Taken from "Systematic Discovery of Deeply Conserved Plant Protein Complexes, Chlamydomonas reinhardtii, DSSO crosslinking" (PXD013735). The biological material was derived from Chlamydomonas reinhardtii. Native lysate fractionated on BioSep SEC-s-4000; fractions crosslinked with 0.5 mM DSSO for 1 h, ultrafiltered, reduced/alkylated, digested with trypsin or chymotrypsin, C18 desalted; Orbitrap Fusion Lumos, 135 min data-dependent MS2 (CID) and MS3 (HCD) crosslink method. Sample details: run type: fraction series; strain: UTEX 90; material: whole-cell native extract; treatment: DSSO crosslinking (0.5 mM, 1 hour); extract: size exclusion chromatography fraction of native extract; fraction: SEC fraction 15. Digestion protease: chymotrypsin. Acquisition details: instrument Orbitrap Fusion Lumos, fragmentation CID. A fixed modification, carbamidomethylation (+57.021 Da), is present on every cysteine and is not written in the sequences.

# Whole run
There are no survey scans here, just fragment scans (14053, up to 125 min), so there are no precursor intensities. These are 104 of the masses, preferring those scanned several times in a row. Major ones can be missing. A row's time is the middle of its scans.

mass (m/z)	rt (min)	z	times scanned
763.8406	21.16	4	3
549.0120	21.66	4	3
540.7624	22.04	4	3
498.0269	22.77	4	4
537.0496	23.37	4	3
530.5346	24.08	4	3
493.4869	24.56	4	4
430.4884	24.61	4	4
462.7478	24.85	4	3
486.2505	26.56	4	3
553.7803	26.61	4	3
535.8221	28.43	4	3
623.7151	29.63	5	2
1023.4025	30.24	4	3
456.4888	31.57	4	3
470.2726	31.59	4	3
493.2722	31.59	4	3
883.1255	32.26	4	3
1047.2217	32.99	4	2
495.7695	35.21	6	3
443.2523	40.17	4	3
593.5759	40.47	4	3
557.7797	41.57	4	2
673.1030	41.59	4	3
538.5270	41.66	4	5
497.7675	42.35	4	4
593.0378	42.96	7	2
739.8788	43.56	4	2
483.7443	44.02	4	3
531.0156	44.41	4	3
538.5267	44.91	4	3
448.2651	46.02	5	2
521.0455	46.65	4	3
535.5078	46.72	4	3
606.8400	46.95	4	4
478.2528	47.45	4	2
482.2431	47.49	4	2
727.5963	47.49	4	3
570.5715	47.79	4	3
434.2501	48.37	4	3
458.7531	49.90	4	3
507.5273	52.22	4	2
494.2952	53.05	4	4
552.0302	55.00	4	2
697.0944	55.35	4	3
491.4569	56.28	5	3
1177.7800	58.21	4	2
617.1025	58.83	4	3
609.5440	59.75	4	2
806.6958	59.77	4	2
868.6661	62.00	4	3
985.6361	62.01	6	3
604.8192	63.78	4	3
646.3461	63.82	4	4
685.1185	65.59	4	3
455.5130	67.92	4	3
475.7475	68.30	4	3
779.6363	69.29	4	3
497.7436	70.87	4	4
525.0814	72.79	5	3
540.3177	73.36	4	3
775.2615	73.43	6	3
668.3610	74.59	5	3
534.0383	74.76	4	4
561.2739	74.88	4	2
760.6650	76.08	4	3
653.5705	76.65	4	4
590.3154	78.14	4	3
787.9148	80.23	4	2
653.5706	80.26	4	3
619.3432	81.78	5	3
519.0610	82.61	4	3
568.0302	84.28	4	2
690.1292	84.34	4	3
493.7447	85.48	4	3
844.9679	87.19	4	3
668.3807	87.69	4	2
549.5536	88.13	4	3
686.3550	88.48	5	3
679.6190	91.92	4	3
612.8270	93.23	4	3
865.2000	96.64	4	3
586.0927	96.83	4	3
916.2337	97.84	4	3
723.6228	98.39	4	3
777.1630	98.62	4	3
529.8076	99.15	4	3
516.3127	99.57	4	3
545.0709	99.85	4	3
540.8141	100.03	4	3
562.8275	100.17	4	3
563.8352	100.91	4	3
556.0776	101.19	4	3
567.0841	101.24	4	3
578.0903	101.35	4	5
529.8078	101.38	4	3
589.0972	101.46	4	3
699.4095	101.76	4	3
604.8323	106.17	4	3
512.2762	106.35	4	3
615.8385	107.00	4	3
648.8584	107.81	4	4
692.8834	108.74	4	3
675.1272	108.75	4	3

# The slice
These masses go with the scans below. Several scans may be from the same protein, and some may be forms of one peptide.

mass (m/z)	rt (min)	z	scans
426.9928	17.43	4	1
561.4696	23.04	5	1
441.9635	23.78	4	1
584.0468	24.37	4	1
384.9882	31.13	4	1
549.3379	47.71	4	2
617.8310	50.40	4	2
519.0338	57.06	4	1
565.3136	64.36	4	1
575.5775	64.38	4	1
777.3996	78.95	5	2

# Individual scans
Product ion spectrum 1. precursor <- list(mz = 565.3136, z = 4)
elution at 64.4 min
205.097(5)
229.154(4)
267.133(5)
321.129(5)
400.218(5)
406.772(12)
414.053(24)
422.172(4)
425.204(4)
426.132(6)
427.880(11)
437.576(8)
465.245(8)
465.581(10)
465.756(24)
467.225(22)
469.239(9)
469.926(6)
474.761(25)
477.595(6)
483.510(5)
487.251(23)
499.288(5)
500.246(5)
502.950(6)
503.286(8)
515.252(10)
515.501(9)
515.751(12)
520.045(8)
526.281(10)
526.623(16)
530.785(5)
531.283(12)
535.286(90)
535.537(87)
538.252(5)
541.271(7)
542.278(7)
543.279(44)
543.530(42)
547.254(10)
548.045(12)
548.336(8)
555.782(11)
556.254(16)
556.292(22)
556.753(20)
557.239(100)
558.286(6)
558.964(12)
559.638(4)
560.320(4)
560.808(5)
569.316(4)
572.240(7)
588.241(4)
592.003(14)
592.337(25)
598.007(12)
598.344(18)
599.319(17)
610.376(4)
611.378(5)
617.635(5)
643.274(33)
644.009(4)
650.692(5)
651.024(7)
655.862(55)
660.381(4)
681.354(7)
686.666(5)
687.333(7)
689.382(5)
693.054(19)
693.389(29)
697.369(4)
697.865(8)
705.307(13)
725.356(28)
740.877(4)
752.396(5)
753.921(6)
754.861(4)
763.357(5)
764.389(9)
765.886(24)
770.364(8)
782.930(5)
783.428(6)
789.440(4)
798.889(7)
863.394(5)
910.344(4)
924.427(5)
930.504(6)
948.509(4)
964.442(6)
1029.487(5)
Top candidate: RRTALQAEAEALPVATIERY
P(correct): 90%
Labelled peaks: y3 467.23, y5 681.35, y6 752.40, y8 948.51, y8(2+) 474.76, b11(2+) 599.32, b12(2+) 655.86, b12(3+) 437.58, b13(3+) 469.93, b14(2+) 753.92, b14(3+) 502.95, b15(2+) 789.44, b15(3+) 526.62, b17(3+) 598.01, b19(3+) 693.05, y8-H2O 930.50, y8-H2O(2+) 465.76, precursor-H2O(4+) 560.81, b14(3+) isotope 503.29, b17(3+) isotope 598.34, b19(3+) isotope 693.39

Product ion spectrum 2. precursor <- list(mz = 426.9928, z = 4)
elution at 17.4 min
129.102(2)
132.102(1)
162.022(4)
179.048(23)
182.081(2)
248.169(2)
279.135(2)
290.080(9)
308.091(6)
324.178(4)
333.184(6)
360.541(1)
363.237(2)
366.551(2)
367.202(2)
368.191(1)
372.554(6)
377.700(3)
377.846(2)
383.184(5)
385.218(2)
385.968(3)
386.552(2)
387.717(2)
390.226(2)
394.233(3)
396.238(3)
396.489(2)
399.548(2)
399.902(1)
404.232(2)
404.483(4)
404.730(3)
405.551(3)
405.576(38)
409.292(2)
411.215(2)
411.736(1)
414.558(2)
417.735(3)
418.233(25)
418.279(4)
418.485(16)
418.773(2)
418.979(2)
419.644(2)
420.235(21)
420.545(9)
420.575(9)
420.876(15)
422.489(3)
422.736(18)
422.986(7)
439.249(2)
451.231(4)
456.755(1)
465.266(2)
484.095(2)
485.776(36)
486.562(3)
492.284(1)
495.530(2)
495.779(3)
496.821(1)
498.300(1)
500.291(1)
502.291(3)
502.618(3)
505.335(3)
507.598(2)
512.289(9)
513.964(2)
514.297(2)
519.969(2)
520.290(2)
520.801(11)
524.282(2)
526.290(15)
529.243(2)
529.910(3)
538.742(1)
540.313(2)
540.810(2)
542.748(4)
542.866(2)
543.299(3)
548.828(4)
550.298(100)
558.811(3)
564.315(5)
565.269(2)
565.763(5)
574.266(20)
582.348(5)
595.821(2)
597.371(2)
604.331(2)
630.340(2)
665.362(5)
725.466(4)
Top candidate: KANAIGRNSKTIREF
P(correct): 99%
Labelled peaks: y3 451.23, y4 564.32, y5 665.36, y5(2+) 333.18, y10(2+) 604.33, y14(3+) 526.29, b4 385.22, b5 498.30, b9(2+) 456.76, b10(2+) 520.80, b14(3+) 513.96, y5-H2O(2+) 324.18, y10-NH3(2+) 595.82, b4-NH3 368.19, b8-H2O(2+) 404.23, b8-NH3(2+) 404.73, b10-NH3(2+) 512.29, precursor-H2O(4+) 422.49, precursor-NH3(4+) 422.74, precursor-NH3(4+) isotope 422.99, b14(3+) isotope 514.30

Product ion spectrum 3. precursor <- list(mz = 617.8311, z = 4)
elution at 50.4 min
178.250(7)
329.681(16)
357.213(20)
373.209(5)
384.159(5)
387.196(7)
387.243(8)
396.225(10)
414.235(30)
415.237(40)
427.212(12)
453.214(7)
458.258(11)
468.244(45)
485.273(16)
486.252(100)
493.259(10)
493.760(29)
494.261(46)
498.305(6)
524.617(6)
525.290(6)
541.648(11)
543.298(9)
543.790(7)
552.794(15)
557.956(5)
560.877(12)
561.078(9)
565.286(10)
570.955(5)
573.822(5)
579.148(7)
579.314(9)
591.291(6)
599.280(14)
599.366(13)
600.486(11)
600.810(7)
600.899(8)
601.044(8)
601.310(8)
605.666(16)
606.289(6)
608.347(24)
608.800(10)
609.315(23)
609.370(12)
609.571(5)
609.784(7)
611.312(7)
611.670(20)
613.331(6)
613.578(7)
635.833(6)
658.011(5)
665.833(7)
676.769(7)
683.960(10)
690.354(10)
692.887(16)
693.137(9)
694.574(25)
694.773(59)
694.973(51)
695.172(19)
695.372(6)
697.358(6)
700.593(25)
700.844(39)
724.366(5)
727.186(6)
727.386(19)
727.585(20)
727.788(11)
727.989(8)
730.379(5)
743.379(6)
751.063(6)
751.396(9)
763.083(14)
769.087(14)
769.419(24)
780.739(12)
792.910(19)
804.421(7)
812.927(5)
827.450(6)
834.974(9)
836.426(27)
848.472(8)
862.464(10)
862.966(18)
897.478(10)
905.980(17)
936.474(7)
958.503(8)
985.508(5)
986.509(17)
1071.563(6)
Top candidate: KAQAVVNGEIKEISLDDYKGKY
P(correct): 90%
Labelled peaks: y5(2+) 329.68, y6(2+) 387.20, y10(2+) 601.31, y11(2+) 665.83, y13(3+) 524.62, y16(2+) 936.47, y21(3+) 780.74, b5 498.31, b9 897.48, b16(2+) 848.47, b17(2+) 905.98, b21(3+) 763.08, b20-NH3(2+) 1071.56, precursor-H2O(4+) 613.33, precursor-NH3(4+) 613.58

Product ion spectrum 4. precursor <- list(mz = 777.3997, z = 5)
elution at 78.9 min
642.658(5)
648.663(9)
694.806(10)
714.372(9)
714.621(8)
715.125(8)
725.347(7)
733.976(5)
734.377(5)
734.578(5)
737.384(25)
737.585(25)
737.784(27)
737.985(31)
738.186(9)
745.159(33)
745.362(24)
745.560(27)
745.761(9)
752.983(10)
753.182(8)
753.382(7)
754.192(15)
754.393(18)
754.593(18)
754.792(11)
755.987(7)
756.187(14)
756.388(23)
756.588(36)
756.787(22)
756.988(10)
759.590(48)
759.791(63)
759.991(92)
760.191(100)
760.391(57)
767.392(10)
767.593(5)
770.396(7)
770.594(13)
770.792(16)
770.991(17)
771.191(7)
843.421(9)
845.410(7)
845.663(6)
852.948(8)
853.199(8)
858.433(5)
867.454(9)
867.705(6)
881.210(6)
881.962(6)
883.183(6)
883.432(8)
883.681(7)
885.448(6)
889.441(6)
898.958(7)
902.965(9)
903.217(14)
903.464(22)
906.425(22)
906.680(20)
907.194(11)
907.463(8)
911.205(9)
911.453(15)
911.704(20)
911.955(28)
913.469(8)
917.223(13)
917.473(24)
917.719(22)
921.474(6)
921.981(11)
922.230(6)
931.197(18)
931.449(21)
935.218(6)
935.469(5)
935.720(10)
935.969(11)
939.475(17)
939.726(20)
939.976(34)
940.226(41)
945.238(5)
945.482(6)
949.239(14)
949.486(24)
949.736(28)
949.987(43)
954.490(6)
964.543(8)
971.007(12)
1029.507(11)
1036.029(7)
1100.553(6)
Top candidate: KLLSDEEVDALVKEIEEEKAAAEAAKRGGQQAGGSGQA
P(correct): 60%
Labelled peaks: y19(2+) 843.42, y20(2+) 907.46, b9 1029.51, b10 1100.55, b17(2+) 971.01, y20-NH3(2+) 898.96

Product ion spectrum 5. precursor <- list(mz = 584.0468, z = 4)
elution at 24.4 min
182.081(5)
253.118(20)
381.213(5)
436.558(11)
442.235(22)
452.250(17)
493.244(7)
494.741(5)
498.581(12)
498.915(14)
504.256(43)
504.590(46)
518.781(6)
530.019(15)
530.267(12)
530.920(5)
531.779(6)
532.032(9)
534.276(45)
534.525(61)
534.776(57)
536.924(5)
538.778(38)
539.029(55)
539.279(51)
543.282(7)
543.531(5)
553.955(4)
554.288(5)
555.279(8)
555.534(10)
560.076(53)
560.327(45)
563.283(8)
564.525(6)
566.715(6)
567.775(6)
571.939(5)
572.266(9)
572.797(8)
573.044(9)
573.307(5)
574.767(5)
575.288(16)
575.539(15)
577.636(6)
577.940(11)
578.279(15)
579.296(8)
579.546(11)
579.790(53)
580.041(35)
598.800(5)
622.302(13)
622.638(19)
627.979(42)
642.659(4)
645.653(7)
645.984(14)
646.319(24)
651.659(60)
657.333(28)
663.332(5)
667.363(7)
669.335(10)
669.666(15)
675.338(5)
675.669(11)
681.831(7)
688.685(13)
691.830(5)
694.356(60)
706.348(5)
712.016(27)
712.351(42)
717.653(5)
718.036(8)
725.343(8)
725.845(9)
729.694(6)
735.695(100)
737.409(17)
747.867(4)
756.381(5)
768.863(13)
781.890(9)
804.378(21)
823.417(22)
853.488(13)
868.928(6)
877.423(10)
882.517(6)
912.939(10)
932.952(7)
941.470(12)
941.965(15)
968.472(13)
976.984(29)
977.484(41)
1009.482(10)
Top candidate: KAQAAVACRRPDADLEEAKAY
P(correct): 99%
Labelled peaks: y1 182.08, y2 253.12, y3 381.21, y4 452.25, y7 823.42, y9 1009.48, y17(3+) 645.65, y18(3+) 669.34, y19(3+) 712.02, y20(3+) 735.70, b12(3+) 442.24, b14(3+) 504.26, b17(2+) 941.47, b17(3+) 627.98, b18(2+) 976.98, b18(3+) 651.66, b19(3+) 694.36, b20(3+) 718.04, y5-H2O 563.28, b17-NH3(2+) 932.95, b18-NH3(2+) 968.47, precursor-H2O(4+) 579.55, precursor-NH3(4+) 579.79, b14(3+) isotope 504.59, precursor-NH3(4+) isotope 580.04, y17(3+) isotope 645.98, y17(3+) 2nd isotope 646.32, y18(3+) isotope 669.67, y19(3+) isotope 712.35, b17(2+) isotope 941.97, b18(2+) isotope 977.48

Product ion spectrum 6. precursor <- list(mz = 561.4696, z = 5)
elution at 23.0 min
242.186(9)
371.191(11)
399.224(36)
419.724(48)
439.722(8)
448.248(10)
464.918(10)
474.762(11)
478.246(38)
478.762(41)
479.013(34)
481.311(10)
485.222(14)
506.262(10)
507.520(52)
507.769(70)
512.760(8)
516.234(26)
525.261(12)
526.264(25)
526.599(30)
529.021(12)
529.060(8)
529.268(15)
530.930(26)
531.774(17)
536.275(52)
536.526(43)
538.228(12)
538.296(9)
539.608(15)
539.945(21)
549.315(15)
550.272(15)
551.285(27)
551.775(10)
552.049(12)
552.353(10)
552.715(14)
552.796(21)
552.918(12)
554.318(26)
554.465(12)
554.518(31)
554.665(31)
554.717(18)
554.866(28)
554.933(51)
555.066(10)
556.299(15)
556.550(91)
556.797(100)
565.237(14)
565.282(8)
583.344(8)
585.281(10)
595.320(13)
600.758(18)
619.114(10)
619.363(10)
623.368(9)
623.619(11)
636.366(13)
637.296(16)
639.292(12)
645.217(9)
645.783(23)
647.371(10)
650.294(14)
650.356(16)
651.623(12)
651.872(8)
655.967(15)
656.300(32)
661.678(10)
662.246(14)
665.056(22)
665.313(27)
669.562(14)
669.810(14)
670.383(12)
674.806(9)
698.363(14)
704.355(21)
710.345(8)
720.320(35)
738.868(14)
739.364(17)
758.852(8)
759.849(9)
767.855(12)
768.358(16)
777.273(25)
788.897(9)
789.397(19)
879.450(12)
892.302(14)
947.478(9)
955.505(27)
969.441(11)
Top candidate: KECEDDDKKKFQDLADKDKERY
P(correct): 90%
Labelled peaks: y4 595.32, y5 710.35, y6(2+) 419.72, y8(2+) 512.76, b5 662.25, b6 777.27, b7 892.30, b16(3+) 655.97, b5-NH3 645.22, b16(3+) isotope 656.30

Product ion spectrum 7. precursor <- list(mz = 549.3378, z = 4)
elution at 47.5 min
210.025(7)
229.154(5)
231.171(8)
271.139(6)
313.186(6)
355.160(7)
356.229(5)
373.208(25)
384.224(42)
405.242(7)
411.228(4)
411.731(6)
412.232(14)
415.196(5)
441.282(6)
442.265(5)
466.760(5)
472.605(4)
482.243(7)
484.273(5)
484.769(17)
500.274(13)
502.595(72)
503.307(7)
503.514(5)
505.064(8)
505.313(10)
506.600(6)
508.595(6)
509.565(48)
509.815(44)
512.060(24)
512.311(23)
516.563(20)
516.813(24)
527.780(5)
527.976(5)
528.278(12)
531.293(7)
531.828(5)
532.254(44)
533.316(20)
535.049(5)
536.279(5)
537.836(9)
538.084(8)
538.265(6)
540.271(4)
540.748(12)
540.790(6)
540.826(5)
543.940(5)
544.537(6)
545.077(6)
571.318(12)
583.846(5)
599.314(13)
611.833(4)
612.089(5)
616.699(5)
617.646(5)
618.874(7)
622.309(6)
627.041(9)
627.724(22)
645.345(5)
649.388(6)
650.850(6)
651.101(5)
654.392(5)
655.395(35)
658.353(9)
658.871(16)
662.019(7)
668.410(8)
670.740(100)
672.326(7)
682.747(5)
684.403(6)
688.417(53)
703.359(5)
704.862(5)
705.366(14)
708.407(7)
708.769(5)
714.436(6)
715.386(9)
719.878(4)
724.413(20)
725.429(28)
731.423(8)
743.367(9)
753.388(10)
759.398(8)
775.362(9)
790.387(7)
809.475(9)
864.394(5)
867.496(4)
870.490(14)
Top candidate: ALEAVRKGALAVGVKGKDTVVL
P(correct): 90%
Labelled peaks: y2 231.17, y7 731.42, y19(3+) 627.72, y20(3+) 670.74, y20(4+) 503.31, b5 484.27, b10(2+) 505.31, b11(2+) 540.83, b13(2+) 618.87, b14(2+) 668.41, b20(3+) 655.40, b21(3+) 688.42, b11-H2O(2+) 531.83, precursor-NH3(4+) 545.08, int. GALA 313.19

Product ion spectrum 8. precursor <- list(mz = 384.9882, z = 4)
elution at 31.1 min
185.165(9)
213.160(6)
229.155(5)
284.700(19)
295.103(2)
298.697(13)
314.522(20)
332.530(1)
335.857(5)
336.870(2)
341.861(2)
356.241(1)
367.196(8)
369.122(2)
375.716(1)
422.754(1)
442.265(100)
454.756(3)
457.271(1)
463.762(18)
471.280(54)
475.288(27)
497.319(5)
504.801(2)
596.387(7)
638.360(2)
Top candidate: LVARGVPADRITRL
P(correct): 90%
Labelled peaks: y7(2+) 422.75, y8(2+) 471.28, y8(3+) 314.52, y12(3+) 442.27, y13(3+) 475.29, b2 213.16, b5 497.32, b6 596.39, b6(2+) 298.70, a2 185.17

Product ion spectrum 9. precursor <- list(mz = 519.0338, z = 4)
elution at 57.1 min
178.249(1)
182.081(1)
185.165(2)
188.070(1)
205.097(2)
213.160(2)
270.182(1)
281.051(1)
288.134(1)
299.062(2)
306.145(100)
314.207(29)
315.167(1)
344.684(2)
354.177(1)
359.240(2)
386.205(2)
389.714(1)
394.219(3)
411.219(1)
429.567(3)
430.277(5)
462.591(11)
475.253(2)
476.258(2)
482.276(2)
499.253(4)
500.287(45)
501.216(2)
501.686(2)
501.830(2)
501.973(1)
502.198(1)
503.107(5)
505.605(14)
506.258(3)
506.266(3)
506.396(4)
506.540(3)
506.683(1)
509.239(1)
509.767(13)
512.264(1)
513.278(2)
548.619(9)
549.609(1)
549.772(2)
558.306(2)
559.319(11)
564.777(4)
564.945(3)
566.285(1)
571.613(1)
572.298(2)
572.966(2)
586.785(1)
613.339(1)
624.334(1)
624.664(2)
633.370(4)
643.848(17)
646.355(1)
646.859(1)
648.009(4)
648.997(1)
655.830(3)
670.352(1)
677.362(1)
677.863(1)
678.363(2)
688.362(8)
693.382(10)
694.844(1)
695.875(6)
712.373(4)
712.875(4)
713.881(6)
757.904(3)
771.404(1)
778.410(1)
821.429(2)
Top candidate: SLKVRDMVTAGQVEEARAL
P(correct): 90%
Labelled peaks: y3 359.24, y4 430.28, y5 559.32, y6 688.36, y6(2+) 344.68, y7(2+) 394.22, b12(2+) 643.85, b12(3+) 429.57, b13(2+) 693.38, b13(3+) 462.59, b14(2+) 757.90, b14(3+) 505.61, b15(3+) 548.62, b16(3+) 572.30, b17(3+) 624.33, b18(3+) 648.01, y6-H2O 670.35, b17(3+) isotope 624.66

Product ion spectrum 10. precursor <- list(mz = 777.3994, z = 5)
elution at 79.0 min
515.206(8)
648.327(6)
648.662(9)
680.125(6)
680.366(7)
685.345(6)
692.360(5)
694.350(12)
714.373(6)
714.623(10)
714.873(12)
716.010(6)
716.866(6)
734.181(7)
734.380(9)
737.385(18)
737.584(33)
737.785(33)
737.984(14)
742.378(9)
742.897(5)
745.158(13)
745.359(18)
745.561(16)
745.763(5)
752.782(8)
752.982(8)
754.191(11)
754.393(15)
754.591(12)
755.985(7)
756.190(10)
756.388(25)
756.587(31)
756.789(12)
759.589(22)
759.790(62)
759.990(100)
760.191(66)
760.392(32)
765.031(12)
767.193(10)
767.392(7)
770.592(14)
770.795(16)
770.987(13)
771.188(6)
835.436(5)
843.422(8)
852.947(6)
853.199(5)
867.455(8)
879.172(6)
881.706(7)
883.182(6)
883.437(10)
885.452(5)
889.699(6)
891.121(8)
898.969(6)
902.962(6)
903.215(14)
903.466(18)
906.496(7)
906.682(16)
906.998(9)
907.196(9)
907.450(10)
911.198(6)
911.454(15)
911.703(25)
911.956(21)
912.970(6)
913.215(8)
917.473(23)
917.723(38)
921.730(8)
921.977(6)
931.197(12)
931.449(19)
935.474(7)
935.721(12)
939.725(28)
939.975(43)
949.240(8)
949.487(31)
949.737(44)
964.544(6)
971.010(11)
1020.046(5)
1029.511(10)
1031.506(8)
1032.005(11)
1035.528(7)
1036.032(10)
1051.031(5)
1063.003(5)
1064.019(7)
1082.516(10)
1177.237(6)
Top candidate: KLLSDEEVDALVKEIEEEKAAAEAAKRGGQQAGGSGQA
P(correct): 60%
Labelled peaks: y19(2+) 843.42, y21(3+) 648.33, b9 1029.51, b16(2+) 906.50, b17(2+) 971.01, b18(2+) 1035.53, y20-NH3(2+) 898.97, y21(3+) isotope 648.66, b16(2+) isotope 907.00, b18(2+) isotope 1036.03

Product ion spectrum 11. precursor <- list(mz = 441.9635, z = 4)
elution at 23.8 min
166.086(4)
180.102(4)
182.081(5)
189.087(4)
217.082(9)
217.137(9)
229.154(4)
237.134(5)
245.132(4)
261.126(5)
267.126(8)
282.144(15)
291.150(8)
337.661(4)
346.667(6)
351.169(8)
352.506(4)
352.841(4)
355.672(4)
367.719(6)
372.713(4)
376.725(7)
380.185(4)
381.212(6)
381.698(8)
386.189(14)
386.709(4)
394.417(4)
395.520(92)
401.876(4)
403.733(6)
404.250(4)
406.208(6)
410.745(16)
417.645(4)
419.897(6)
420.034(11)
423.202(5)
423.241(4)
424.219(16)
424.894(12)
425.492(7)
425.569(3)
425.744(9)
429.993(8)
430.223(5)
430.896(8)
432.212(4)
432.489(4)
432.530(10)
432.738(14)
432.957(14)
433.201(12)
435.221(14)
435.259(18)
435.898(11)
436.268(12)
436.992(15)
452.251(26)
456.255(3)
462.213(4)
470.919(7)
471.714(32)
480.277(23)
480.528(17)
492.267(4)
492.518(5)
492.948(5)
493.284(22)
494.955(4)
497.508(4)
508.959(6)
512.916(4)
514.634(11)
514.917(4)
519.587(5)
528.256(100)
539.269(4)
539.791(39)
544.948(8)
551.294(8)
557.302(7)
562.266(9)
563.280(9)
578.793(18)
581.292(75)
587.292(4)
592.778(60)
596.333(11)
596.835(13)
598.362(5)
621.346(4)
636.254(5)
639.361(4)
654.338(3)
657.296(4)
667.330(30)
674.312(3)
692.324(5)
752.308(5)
Relative to scan 5, the neutral mass is about 568.33 Da lighter. Shared peaks include scan 5's y1, y3 and y4. Shifted by that mass, divided by the ion's charge: scan 5's b17(2+) to 657.30 (b11(2+) here), b18(3+) to 462.21 (b12(3+) here).
Top candidate: ACRRPDADLEEAKAY
P(correct): 90%
Labelled peaks: y1 182.08, y3 381.21, y4 452.25, y5 581.29, y5(2+) 291.15, y6(2+) 355.67, b8(2+) 471.71, b9(2+) 528.26, b9(3+) 352.51, b10(2+) 592.78, b10(3+) 395.52, b11(2+) 657.30, b12(3+) 462.21, y4-NH3 435.22, y5-H2O 563.28, y5-H2O(2+) 282.14, y6-H2O 692.32, y6-H2O(2+) 346.67, b9(3+) isotope 352.84

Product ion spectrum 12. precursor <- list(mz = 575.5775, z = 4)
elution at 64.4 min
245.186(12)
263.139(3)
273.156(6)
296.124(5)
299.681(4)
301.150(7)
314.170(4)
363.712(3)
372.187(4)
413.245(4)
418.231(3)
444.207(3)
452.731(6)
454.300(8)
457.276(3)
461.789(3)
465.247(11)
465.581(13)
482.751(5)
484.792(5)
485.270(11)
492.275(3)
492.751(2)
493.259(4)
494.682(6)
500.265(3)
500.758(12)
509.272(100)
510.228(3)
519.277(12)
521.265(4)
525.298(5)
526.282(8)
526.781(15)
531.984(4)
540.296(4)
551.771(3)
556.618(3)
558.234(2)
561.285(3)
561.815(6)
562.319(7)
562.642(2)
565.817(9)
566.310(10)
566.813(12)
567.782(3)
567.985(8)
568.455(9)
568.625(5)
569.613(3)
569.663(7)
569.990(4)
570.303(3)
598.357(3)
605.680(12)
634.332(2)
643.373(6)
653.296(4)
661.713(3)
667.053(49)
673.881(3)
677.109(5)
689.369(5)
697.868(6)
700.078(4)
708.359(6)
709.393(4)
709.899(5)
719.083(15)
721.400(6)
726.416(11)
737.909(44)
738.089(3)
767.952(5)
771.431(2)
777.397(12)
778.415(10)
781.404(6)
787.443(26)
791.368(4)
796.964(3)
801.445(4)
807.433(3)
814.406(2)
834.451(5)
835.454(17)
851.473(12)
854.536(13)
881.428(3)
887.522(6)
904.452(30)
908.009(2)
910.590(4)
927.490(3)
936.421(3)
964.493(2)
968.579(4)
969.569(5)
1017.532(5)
Top candidate: SGGVAIIQVGAQTETELKEKKL
P(correct): 99%
Labelled peaks: y11(2+) 673.88, y12(2+) 709.39, y13(2+) 737.91, y13(3+) 492.28, y14(2+) 787.44, y14(3+) 525.30, y15(2+) 851.47, y15(3+) 567.99, y16(2+) 908.01, y16(3+) 605.68, y17(3+) 643.37, y18(3+) 667.05, y19(3+) 700.08, y20(3+) 719.08, y21(3+) 738.09, b4 301.15, b5 372.19, b6 485.27, b7 598.36, b8 726.42, a4 273.16, a6 457.28, int. IIQV 454.30, y12(2+) isotope 709.90

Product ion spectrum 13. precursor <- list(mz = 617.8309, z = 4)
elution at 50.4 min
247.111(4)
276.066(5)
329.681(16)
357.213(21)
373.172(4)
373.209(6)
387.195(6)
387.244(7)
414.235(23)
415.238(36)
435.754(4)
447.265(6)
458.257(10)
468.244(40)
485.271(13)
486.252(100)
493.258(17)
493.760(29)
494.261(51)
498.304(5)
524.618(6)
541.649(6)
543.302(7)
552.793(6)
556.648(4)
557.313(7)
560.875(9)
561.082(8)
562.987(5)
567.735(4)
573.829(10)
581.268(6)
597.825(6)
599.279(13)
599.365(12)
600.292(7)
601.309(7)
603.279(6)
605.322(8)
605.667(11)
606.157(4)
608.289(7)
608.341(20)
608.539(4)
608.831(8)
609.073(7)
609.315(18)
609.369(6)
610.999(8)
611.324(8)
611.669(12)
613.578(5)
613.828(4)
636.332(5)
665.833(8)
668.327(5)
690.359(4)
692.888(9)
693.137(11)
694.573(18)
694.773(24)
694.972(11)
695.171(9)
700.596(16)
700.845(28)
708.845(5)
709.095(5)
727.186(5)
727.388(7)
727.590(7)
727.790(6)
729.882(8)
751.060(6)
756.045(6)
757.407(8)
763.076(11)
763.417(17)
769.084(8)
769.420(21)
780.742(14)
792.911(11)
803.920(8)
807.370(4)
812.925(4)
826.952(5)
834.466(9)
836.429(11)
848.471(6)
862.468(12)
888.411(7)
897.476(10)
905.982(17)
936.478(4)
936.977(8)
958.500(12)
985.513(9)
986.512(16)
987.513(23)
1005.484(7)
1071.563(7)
Same precursor as scan 3 and at about the same time. The peaks in common include scan 3's b21(3+), y5(2+), y6(2+), y10(2+), y11(2+), y13(3+), y16(2+) and y21(3+).
Top candidate: KAQAVVNGEIKEISLDDYKGKY
P(correct): 90%
Labelled peaks: y5(2+) 329.68, y6(2+) 387.20, y7 888.41, y10(2+) 601.31, y11(2+) 665.83, y12(2+) 729.88, y13(3+) 524.62, y16(2+) 936.48, y21(3+) 780.74, b5 498.30, b9 897.48, b16(2+) 848.47, b17(2+) 905.98, b18(2+) 987.51, b21(3+) 763.08, b20-NH3(2+) 1071.56, precursor-NH3(4+) 613.58, precursor-NH3(4+) isotope 613.83, b21(3+) isotope 763.42, y16(2+) isotope 936.98

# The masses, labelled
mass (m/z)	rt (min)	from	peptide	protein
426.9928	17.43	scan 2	KANAIGRNSKTIREF	Proteasome subunit alpha type (A8HQI6)
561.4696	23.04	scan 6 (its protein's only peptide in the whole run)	KECEDDDKKKFQDLADKDKERY	HMG box domain-containing protein (A0A2K3D8P5) (rests on one peptide)
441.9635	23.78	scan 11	ACRRPDADLEEAKAY	Uncharacterized protein (A8IYA1)
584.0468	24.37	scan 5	KAQAAVACRRPDADLEEAKAY	Uncharacterized protein (A8IYA1)
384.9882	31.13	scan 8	LVARGVPADRITRL	Uncharacterized protein (A8IYA1)
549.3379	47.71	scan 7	ALEAVRKGALAVGVKGKDTVVL	Proteasome subunit alpha type (A8HQI6)
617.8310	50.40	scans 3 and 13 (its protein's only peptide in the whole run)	KAQAVVNGEIKEISLDDYKGKY	Peroxiredoxin (A8I2V3) (rests on one peptide)
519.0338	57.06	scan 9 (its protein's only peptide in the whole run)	SLKVRDMVTAGQVEEARAL	Proton pump-interactor 1 (A0A2K3DYI3) (rests on one peptide)
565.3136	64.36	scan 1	RRTALQAEAEALPVATIERY	PF6 protein (Q9ATK5)
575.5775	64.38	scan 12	SGGVAIIQVGAQTETELKEKKL	Uncharacterized protein (A8ITH8)
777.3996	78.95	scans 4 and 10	KLLSDEEVDALVKEIEEEKAAAEAAKRGGQQAGGSGQA (uncertain)	Proteasome subunit alpha type (A8HQI6), if the peptide is right

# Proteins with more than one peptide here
- Scans 2 and 7: 2 peptides of Proteasome subunit alpha type (CHLRE_01g030850v5, A8HQI6). These scans cover residues 24-45 and 159-173 of its 254 residues. Scans 4 and 10 may belong here too.
- Scans 5, 8 and 11: 3 peptides of Uncharacterized protein (CHLRE_12g546600v5, A8IYA1). These scans cover residues 265-285 and 297-310 of its 363 residues.